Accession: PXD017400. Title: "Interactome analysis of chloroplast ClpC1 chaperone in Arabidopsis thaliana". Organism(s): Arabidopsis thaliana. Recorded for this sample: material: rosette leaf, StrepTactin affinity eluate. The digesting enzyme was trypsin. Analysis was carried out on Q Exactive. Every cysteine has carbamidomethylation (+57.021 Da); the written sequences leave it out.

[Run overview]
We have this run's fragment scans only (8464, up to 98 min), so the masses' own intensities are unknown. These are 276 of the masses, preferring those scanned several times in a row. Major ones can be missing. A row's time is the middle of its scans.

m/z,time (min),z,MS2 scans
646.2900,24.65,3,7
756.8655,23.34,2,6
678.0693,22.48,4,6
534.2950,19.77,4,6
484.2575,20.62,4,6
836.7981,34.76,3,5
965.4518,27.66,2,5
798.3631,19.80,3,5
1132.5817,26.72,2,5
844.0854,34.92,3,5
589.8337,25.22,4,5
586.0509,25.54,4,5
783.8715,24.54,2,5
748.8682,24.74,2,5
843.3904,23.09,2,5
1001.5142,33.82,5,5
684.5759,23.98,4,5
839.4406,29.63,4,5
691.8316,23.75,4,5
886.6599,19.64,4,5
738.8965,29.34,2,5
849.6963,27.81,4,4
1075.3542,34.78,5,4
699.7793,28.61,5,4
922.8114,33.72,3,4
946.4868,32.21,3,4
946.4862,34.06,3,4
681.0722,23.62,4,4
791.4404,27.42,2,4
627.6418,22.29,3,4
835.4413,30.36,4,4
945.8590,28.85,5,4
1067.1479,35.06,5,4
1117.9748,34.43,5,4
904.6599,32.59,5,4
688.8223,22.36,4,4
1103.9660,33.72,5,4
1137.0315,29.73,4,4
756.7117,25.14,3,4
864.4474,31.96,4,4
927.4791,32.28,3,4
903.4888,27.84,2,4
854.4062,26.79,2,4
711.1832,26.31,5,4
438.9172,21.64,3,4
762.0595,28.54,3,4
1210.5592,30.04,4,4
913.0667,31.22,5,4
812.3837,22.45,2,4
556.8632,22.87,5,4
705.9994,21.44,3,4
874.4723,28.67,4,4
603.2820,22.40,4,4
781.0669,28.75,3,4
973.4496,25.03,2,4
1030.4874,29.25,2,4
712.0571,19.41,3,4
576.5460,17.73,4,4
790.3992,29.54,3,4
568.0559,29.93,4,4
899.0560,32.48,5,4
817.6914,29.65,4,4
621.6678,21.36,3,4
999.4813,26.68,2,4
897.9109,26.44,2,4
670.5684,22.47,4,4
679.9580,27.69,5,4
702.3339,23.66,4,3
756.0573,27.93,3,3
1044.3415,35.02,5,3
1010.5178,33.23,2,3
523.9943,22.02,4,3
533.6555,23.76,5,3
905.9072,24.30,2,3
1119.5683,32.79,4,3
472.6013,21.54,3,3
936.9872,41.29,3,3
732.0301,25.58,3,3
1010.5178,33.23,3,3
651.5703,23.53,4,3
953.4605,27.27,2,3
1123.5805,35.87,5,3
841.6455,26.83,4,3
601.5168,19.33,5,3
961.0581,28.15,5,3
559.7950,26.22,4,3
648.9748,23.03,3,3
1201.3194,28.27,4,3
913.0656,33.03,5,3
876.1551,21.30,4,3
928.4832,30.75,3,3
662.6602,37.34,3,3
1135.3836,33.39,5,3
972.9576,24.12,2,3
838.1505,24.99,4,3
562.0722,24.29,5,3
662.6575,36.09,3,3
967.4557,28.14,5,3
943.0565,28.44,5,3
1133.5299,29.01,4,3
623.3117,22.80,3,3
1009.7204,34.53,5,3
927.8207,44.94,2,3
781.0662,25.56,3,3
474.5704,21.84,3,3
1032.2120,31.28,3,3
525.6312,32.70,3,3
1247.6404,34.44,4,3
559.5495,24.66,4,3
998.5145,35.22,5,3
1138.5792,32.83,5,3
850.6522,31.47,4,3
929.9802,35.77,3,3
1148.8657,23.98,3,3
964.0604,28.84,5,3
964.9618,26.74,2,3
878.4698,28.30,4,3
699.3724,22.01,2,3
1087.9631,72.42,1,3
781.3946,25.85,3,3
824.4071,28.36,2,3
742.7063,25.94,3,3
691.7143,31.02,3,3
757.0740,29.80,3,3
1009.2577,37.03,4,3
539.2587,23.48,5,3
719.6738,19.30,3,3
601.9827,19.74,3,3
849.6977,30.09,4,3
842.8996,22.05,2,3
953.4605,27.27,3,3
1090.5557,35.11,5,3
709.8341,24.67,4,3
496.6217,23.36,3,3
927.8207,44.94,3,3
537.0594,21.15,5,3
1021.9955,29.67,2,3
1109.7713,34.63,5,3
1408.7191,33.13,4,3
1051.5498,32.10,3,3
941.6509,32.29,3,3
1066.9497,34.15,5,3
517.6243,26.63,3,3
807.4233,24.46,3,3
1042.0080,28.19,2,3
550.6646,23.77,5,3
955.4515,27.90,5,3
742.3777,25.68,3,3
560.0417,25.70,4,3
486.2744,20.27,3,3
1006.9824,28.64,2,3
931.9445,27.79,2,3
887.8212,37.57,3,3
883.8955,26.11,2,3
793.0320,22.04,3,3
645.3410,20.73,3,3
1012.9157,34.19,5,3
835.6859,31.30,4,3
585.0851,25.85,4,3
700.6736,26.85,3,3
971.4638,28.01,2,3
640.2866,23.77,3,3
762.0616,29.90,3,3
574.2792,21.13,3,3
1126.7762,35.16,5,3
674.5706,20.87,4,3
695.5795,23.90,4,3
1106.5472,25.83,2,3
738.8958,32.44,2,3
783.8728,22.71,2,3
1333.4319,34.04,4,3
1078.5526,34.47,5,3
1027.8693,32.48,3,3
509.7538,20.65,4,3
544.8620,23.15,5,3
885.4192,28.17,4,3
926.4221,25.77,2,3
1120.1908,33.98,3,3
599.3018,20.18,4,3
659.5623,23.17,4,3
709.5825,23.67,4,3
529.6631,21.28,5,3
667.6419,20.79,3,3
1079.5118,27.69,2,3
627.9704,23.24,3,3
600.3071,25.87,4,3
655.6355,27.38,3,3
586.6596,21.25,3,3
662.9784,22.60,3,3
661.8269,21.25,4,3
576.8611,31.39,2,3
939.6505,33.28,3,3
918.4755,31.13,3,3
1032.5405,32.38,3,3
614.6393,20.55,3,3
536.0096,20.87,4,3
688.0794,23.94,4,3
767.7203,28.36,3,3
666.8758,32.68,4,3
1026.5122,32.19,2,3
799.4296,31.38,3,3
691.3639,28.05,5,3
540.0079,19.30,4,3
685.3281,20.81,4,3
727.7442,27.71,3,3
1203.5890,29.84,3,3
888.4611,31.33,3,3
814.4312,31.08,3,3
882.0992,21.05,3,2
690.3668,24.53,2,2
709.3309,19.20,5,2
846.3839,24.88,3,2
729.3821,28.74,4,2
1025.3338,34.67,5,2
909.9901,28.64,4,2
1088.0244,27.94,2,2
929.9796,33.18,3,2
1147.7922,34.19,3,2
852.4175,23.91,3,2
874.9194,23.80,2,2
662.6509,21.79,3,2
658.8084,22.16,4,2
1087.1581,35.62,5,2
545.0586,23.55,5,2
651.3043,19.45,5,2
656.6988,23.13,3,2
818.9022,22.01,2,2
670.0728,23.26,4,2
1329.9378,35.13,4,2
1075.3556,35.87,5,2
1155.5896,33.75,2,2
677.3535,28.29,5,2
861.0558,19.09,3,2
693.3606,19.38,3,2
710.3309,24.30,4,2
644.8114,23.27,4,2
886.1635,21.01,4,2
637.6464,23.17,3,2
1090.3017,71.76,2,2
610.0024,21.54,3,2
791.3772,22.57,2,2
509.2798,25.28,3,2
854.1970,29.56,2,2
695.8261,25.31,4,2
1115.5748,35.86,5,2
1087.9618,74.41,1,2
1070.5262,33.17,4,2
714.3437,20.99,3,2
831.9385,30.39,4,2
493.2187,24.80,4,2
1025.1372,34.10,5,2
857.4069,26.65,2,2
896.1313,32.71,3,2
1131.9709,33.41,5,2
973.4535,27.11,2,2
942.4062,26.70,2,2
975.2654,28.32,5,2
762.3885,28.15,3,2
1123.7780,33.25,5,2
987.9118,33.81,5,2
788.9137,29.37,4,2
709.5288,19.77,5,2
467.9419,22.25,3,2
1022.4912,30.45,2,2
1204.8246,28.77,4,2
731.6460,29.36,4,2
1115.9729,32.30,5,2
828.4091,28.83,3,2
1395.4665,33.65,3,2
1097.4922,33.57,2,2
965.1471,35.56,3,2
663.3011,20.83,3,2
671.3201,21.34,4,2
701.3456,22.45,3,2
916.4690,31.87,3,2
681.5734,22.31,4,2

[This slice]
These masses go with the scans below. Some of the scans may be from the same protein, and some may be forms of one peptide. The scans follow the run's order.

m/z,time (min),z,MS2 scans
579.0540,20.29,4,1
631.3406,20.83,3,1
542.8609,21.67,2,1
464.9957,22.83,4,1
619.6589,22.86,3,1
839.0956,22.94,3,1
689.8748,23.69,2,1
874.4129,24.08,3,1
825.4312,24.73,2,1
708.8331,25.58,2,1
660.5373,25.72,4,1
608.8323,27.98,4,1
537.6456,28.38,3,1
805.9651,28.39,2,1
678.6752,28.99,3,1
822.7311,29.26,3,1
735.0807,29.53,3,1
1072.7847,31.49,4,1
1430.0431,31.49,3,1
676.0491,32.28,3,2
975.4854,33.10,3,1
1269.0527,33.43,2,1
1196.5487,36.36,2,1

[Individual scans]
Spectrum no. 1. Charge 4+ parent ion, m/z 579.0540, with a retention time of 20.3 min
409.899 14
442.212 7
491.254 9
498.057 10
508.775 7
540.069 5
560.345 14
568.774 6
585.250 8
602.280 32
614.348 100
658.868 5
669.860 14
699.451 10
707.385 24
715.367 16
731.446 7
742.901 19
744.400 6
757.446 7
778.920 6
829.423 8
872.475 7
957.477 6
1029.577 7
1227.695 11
Fragment matches: 1029.577: y9; 1227.695: y11; 614.348: y11(2+); 409.899: y11(3+); 707.385: y13(2+); 742.901: y14(2+); 602.280: b5; 715.367: b6; 957.477: b9; 669.860: y12-18(2+); 585.250: b5-17; 442.212: b8-17(2+)
Likeliest peptide: KEDTQLNAGEPTEEGIKNVIK (0.90)

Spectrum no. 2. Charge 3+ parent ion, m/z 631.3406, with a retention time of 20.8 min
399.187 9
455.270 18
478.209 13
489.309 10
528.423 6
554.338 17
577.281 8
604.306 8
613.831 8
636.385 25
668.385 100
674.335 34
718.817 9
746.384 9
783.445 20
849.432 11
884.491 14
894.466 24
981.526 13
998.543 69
Fragment matches: 489.309: y4; 636.385: y5; 783.445: y6; 884.491: y7; 998.543: y8; 455.270: b4; 554.338: b5; 668.385: b6; 894.466: b8; 981.526: y8-17; 604.306: y10-17(2+)
Likeliest peptide: RQAVVNPENTFFSVKR (0.99)

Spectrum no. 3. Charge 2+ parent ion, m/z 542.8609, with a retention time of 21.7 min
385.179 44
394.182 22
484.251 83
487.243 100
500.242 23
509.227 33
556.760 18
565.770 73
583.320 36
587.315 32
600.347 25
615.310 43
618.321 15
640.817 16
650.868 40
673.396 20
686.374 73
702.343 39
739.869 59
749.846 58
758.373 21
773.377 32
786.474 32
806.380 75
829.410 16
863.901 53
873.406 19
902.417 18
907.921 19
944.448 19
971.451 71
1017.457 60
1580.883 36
Fragment matches: no ion series assigned
Likeliest peptide: no reliable match

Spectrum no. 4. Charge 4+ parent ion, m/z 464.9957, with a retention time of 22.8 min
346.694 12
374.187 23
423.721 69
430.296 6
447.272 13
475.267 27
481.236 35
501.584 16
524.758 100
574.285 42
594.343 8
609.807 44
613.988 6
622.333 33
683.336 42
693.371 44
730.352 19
Fragment matches: 430.296: y3; 374.187: y6(2+); 423.721: y7(2+); 481.236: y8(2+); 524.758: y9(2+); 574.285: y10(2+); 609.807: y11(2+); 683.336: y12(2+); 501.584: y13(3+); 730.352: y6-17; 475.267: b4-17; 622.333: b5-17; 693.371: b6-17; 346.694: b6-18(2+)
Likeliest peptide: QLLHFAVSDVSDDVRR (0.99)

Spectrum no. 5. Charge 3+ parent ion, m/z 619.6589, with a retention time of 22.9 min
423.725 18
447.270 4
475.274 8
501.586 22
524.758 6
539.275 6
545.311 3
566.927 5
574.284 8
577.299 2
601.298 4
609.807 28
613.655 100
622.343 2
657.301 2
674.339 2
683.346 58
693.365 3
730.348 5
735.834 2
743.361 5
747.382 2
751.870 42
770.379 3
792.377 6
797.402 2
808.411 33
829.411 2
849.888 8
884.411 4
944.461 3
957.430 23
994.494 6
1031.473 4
Same neutral mass as scan 4, in a different charge state and at about the same time. Shared peaks include scan 4's y7(2+), y9(2+), y10(2+), y11(2+), y12(2+) and y13(3+).
Fragment matches: 545.311: y4; 747.382: y6; 423.725: y7(2+); 524.758: y9(2+); 574.284: y10(2+); 609.807: y11(2+); 683.346: y12(2+); 751.870: y13(2+); 501.586: y13(3+); 808.411: y14(2+); 539.275: y14(3+); 730.348: y6-17; 829.411: y7-17; 944.461: y8-17; 1031.473: y9-17; 601.298: y11-17(2+); 674.339: y12-18(2+); 743.361: y13-17(2+); 475.274: b4-17; 622.343: b5-17; 693.365: b6-17; 994.494: b9-17; 613.655: precursor-18(3+)
Likeliest peptide: QLLHFAVSDVSDDVRR (0.99)

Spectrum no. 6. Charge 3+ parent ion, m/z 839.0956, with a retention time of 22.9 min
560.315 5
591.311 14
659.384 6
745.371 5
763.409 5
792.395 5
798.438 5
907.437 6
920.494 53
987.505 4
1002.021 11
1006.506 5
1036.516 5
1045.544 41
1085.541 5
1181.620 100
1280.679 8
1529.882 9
Fragment matches: 745.371: y6; 987.505: y8; 1181.620: y10; 591.311: y10(2+); 1280.679: y11; 920.494: y16(2+); 1002.021: y17(2+); 1045.544: y18(2+)
Likeliest peptide: DNPVSYPISYVVPPNKPEEDKK (0.90)

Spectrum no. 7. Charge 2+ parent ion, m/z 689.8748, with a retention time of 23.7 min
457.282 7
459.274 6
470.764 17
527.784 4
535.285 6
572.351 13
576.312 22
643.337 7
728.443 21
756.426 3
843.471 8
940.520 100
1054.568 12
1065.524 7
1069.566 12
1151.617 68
Fragment matches: 572.351: y5; 728.443: y7; 843.471: y8; 940.520: y9; 470.764: y9(2+); 1054.568: y10; 527.784: y10(2+); 1151.617: y11; 576.312: y11(2+)
Likeliest peptide: NLPNPDGVLINGR (0.99)

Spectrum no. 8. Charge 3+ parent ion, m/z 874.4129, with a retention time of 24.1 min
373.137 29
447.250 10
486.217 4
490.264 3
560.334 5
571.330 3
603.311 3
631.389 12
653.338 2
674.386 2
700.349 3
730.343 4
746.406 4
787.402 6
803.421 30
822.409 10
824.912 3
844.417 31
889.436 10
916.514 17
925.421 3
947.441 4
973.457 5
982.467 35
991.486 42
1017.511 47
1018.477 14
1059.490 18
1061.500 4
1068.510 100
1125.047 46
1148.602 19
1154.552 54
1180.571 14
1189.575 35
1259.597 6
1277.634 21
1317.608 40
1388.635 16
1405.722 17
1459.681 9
Fragment matches: 447.250: y4; 560.334: y5; 631.389: y6; 746.406: y7; 803.421: y8; 916.514: y9; 1148.602: y11; 1277.634: y12; 1405.722: y13; 824.912: y15(2+); 889.436: y16(2+); 982.467: y18(2+); 1068.510: y20(2+); 1125.047: y21(2+); 1189.575: y22(2+); 373.137: b3; 486.217: b4; 973.457: y18-18(2+); 1059.490: y20-18(2+); 1180.571: y22-18(2+)
Likeliest peptide: NEEITAADENEKEMTLGDALTQAK (0.99)

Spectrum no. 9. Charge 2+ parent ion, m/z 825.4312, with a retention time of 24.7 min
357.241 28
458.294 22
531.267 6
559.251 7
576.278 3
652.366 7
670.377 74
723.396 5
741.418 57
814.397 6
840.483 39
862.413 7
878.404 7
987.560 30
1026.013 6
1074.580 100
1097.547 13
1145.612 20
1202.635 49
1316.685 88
Fragment matches: 458.294: y4; 670.377: y6; 741.418: y7; 840.483: y8; 987.560: y9; 1074.580: y10; 1145.612: y11; 1202.635: y12; 1316.685: y13; 576.278: b6; 652.366: y6-18; 723.396: y7-18; 559.251: b6-17
Likeliest peptide: YAVNGASFVAPDTPLK (0.99)

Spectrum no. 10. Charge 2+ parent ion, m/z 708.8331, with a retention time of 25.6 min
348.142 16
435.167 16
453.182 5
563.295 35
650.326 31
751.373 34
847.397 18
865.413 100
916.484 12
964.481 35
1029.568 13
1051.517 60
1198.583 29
Fragment matches: 563.295: y5; 650.326: y6; 751.373: y7; 865.413: y8; 964.481: y9; 1051.517: y10; 1198.583: y11; 453.182: b4; 847.397: y8-18; 348.142: b3-18; 435.167: b4-18
Likeliest peptide: MSFSVNTSPFSGR (0.99)

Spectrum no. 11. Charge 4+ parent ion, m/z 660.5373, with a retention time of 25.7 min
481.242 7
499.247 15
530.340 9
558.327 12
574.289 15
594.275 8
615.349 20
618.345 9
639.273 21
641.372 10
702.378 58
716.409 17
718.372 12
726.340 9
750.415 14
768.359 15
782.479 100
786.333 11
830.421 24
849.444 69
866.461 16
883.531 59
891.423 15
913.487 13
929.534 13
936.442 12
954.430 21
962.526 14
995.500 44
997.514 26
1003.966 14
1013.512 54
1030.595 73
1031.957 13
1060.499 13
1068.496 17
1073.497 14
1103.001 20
Fragment matches: 530.340: y4; 716.409: y5; 929.534: y7; 639.273: b6; 786.333: b7
Likeliest peptide: LHGSEDFDDDDDDSFNVWNLRK (0.60)

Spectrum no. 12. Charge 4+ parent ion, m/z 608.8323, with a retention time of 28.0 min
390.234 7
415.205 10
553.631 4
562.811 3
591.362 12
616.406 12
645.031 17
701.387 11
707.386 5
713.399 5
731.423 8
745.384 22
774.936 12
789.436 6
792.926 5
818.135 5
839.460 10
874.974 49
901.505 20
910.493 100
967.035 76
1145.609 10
Fragment matches: 390.234: y3; 616.406: y5; 731.423: y6; 1145.609: y10; 701.387: y12(2+); 774.936: y13(2+); 839.460: y14(2+); 874.974: y15(2+); 910.493: y16(2+); 967.035: y17(2+); 645.031: y17(3+); 745.384: y19(3+); 901.505: y16-18(2+)
Likeliest peptide: VVDWLAAEFKKDEGIDLLKDK (0.99)

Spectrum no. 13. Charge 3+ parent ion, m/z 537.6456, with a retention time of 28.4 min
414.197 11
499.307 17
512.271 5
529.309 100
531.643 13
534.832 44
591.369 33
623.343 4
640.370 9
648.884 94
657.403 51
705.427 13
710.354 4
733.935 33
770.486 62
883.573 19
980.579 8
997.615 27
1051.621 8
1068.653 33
Fragment matches: 529.309: y5; 657.403: y6; 770.486: y7; 883.573: y8; 997.615: y9; 499.307: y9(2+); 1068.653: y10; 534.832: y10(2+); 591.369: y11(2+); 648.884: y12(2+); 705.427: y13(2+); 733.935: y14(2+); 640.370: y6-17; 980.579: y9-17; 1051.621: y10-17; 710.354: b8-18; 531.643: precursor-18(3+); 414.197: internal-DIAN
Likeliest peptide: GSGLDIANLLKPSLGR (0.99)

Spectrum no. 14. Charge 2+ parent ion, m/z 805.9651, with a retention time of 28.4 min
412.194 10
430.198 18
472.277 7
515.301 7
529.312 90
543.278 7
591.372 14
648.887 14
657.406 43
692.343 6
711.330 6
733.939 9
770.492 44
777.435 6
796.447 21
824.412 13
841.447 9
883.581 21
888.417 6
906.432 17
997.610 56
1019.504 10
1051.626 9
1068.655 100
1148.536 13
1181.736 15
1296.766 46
The same neutral mass as scan 13, in a different charge state and at about the same time. The peaks in common include scan 13's y6, y7, y8, y9, y10, y11(2+), y12(2+) and y14(2+).
Fragment matches: 529.312: y5; 657.406: y6; 770.492: y7; 883.581: y8; 997.610: y9; 1068.655: y10; 1181.736: y11; 591.372: y11(2+); 1296.766: y12; 648.887: y12(2+); 733.939: y14(2+); 430.198: b5; 543.278: b6; 841.447: b9; 1051.626: y10-17; 711.330: b8-17; 824.412: b9-17
Likeliest peptide: GSGLDIANLLKPSLGR (0.99)

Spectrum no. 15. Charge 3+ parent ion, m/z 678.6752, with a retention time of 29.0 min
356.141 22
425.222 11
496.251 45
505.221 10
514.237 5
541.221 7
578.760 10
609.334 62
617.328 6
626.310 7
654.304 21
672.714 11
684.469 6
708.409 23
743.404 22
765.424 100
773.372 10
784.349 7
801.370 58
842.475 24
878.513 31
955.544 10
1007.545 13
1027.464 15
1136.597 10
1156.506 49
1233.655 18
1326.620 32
Fragment matches: 425.222: y3; 496.251: y4; 609.334: y5; 708.409: y6; 765.424: y7; 878.513: y8; 1007.545: y9; 1136.597: y10; 1233.655: y11; 617.328: y11(2+); 541.221: b5; 654.304: b6; 801.370: b7; 1027.464: b9; 514.237: b9(2+); 1156.506: b10; 578.760: b10(2+); 1326.620: b12; 784.349: b7-17; 626.310: a6; 773.372: a7
Likeliest peptide: MTNHGLFPEELGVLASYR (0.99)

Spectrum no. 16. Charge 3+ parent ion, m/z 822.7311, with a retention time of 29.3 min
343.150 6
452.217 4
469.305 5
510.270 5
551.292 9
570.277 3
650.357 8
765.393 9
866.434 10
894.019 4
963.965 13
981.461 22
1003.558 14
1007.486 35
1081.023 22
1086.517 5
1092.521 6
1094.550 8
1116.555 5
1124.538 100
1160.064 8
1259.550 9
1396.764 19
Fragment matches: 452.217: y3; 551.292: y4; 650.357: y5; 765.393: y6; 866.434: y7; 1094.550: y9; 963.965: y16(2+); 1007.486: y17(2+); 1081.023: y18(2+); 1124.538: y19(2+); 1160.064: y20(2+); 981.461: b9; 1259.550: b11
Likeliest peptide: FASFSMGRPDYLLDTDVVYNR (0.99)

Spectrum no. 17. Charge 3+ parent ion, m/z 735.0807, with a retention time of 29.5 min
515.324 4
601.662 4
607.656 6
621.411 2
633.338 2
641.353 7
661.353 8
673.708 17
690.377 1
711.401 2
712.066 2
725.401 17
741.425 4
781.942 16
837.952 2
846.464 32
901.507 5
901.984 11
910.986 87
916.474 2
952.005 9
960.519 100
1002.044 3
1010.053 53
Fragment matches: 515.324: y4; 741.425: y6; 661.353: y10(2+); 725.401: y11(2+); 781.942: y12(2+); 846.464: y13(2+); 910.986: y14(2+); 960.519: y15(2+); 1010.053: y16(2+); 673.708: y16(3+); 711.401: y17(3+); 641.353: b6; 837.952: y13-17(2+); 901.984: y14-18(2+); 952.005: y15-17(2+)
Likeliest peptide: ALVVEELKNYFRPELLNR (0.99)

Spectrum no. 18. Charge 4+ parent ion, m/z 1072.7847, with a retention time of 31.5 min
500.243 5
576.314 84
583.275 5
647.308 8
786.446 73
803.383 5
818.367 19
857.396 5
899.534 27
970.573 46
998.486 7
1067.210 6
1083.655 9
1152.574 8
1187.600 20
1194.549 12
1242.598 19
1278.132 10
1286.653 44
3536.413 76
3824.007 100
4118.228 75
Fragment matches: 576.314: y5; 786.446: y7; 899.534: y8; 970.573: y9; 1083.655: y10; 647.308: b5; 818.367: b7; 583.275: internal-PEVQE
Likeliest peptide: EIEQFGNPPVFTAEDTTKVPEVQEESSDTIALPIPGQFK (0.60)

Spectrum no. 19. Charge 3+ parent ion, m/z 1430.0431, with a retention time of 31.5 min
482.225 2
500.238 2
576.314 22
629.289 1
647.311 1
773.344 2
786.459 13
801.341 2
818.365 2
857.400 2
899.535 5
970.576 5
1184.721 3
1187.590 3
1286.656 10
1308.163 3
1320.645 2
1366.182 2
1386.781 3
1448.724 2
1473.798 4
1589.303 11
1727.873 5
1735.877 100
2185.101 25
Fragment matches: 576.314: y5; 786.459: y7; 899.535: y8; 970.576: y9; 1184.721: y11; 1386.781: y13; 1473.798: y14; 2185.101: y20; 1589.303: y29(2+); 1735.877: y32(2+); 500.238: b4; 647.311: b5; 818.365: b7; 482.225: b4-18; 629.289: b5-18; 801.341: b7-17
Likeliest peptide: EIEQFGNPPVFTAEDTTKVPEVQEESSDTIALPIPGQFK (0.90)

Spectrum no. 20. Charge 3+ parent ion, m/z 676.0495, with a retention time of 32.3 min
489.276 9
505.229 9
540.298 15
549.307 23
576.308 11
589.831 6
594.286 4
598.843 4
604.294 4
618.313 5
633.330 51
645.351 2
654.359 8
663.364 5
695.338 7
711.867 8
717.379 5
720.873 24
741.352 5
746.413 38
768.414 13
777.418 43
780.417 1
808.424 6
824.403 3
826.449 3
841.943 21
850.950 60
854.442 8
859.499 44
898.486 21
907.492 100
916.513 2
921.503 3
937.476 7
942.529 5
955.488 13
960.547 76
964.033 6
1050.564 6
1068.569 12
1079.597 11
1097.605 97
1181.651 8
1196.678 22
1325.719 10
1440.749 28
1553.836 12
Fragment matches: 489.276: y5; 576.308: y6; 633.330: y7; 746.413: y8; 859.499: y9; 960.547: y10; 1097.605: y11; 549.307: y11(2+); 1196.678: y12; 598.843: y12(2+); 1325.719: y13; 663.364: y13(2+); 1440.749: y14; 720.873: y14(2+); 1553.836: y15; 777.418: y15(2+); 850.950: y16(2+); 907.492: y17(2+); 964.033: y18(2+); 942.529: y10-18; 1079.597: y11-18; 540.298: y11-18(2+); 589.831: y12-18(2+); 654.359: y13-18(2+); 711.867: y14-18(2+); 768.414: y15-18(2+); 841.943: y16-18(2+); 898.486: y17-18(2+); 505.229: internal-FIDE
Likeliest peptide: VILFIDEVHTLIGSGTVGR (0.99)

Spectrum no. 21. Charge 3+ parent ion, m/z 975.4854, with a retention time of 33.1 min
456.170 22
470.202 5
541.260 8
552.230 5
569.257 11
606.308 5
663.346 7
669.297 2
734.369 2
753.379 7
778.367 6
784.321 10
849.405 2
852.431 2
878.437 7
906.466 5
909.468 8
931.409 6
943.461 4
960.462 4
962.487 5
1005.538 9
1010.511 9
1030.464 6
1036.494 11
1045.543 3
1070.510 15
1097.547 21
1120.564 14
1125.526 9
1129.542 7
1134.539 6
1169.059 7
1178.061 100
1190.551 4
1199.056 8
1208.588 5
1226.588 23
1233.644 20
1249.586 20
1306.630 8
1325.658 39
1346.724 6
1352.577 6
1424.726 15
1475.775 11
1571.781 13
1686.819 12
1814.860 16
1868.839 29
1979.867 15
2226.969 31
Fragment matches: 663.346: y5; 778.367: y6; 906.466: y7; 1120.564: y9; 1233.644: y10; 1346.724: y11; 1475.775: y12; 960.462: y16(2+); 1070.510: y18(2+); 1134.539: y19(2+); 1199.056: y20(2+); 1005.538: b9; 1249.586: b11; 1125.526: y19-18(2+); 1190.551: y20-17(2+)
Likeliest peptide: TVLLTEQGYEDAEEILDVKDLYDPR (0.99)
Probable second peptide in the scan: NPEDIPWGEAGADFVVESTGVFTDKDK [z=3] - 456.170: b4; 569.257: b5; 606.308: y5; 753.379: y6; 909.468: y8; 1010.511: y9; 1097.547: y10; 1226.588: y11; 1325.658: y12; 1352.577: b13; 1424.726: y13; 1686.819: y15

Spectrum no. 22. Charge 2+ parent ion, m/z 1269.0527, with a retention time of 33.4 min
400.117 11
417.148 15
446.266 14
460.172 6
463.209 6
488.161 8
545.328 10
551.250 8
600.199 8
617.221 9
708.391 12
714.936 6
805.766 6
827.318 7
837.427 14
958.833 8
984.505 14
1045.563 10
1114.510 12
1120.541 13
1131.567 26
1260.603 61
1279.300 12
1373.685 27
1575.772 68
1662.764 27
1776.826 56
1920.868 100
Fragment matches: 446.266: y4; 545.328: y5; 708.391: y6; 837.427: y7; 984.505: y8; 1131.567: y9; 1260.603: y10; 1373.685: y11; 1575.772: y13; 1662.764: y14; 1776.826: y15; 1920.868: y17; 417.148: b3; 617.221: b5
Likeliest peptide: WDDAEGSNSSDIEFFEYVEAVK (0.99)

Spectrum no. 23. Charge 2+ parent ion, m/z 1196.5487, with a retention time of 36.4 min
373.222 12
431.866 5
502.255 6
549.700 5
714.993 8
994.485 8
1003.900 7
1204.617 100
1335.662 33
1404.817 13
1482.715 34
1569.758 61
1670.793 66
Fragment matches: 373.222: y3; 502.255: y4; 994.485: y8; 1204.617: y10; 1335.662: y11; 1482.715: y12; 1569.758: y13; 1670.793: y14
Likeliest peptide: ESDWGFTSFMPLSELYEPTR (0.90)

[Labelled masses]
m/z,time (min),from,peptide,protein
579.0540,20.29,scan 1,KEDTQLNAGEPTEEGIKNVIK,EX2
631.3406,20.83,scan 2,RQAVVNPENTFFSVKR,HSP70-6 (or a close relative)
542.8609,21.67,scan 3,unlabelled,-
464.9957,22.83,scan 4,QLLHFAVSDVSDDVRR,RPN2A (or a close relative)
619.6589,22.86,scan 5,QLLHFAVSDVSDDVRR,RPN2A (or a close relative)
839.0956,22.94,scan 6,DNPVSYPISYVVPPNKPEEDKK,TPP2
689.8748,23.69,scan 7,NLPNPDGVLINGR,SKS4
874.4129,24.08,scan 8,NEEITAADENEKEMTLGDALTQAK,BIG5
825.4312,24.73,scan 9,YAVNGASFVAPDTPLK,SKS4
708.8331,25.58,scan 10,MSFSVNTSPFSGR,SVR3
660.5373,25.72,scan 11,LHGSEDFDDDDDDSFNVWNLRK (uncertain),"TRN1, if the peptide is right"
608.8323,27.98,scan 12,VVDWLAAEFKKDEGIDLLKDK,HSP70-6
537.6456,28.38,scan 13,GSGLDIANLLKPSLGR,CLPD
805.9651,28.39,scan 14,GSGLDIANLLKPSLGR,CLPD
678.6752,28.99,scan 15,MTNHGLFPEELGVLASYR,EX2
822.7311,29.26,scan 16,FASFSMGRPDYLLDTDVVYNR,UBP13
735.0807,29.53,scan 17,ALVVEELKNYFRPELLNR,CLPD
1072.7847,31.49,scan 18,EIEQFGNPPVFTAEDTTKVPEVQEESSDTIALPIPGQFK (uncertain),"At1g09620, if the peptide is right"
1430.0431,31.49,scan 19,EIEQFGNPPVFTAEDTTKVPEVQEESSDTIALPIPGQFK,At1g09620
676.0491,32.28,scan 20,VILFIDEVHTLIGSGTVGR,CLPD
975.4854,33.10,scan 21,TVLLTEQGYEDAEEILDVKDLYDPR,SECA1
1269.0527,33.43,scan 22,WDDAEGSNSSDIEFFEYVEAVK,EX2
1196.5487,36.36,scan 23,ESDWGFTSFMPLSELYEPTR,UBP13

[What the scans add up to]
- Scans 1, 15 and 22: 3 peptides of Protein EXECUTER 2, chloroplastic (EX2, Q94AT5). These scans cover residues 281-301, 530-551 and 575-592 of its 651 residues.
- Scans 2 and 12: 2 peptides of Heat shock 70 kDa protein 6, chloroplastic (HSP70-6, Q9STW6). These scans cover residues 132-147 and 307-327 of its 718 residues. 1 of the peptides could also come from a close relative.
- Scans 7 and 9: 2 peptides of At4g22010 (SKS4, O65449). These scans cover residues 183-195 and 364-379 of its 541 residues.
- Scans 13, 14, 17 and 20: 3 peptides of Chaperone protein ClpD, chloroplastic (CLPD, P42762). These scans cover residues 382-400, 404-419 and 810-827 of its 945 residues.
- Scans 16 and 23: 2 peptides of Ubiquitin C-terminal hydrolase 13 (UBP13, Q84WU2). These scans cover residues 145-164 and 1051-1071 of its 1115 residues.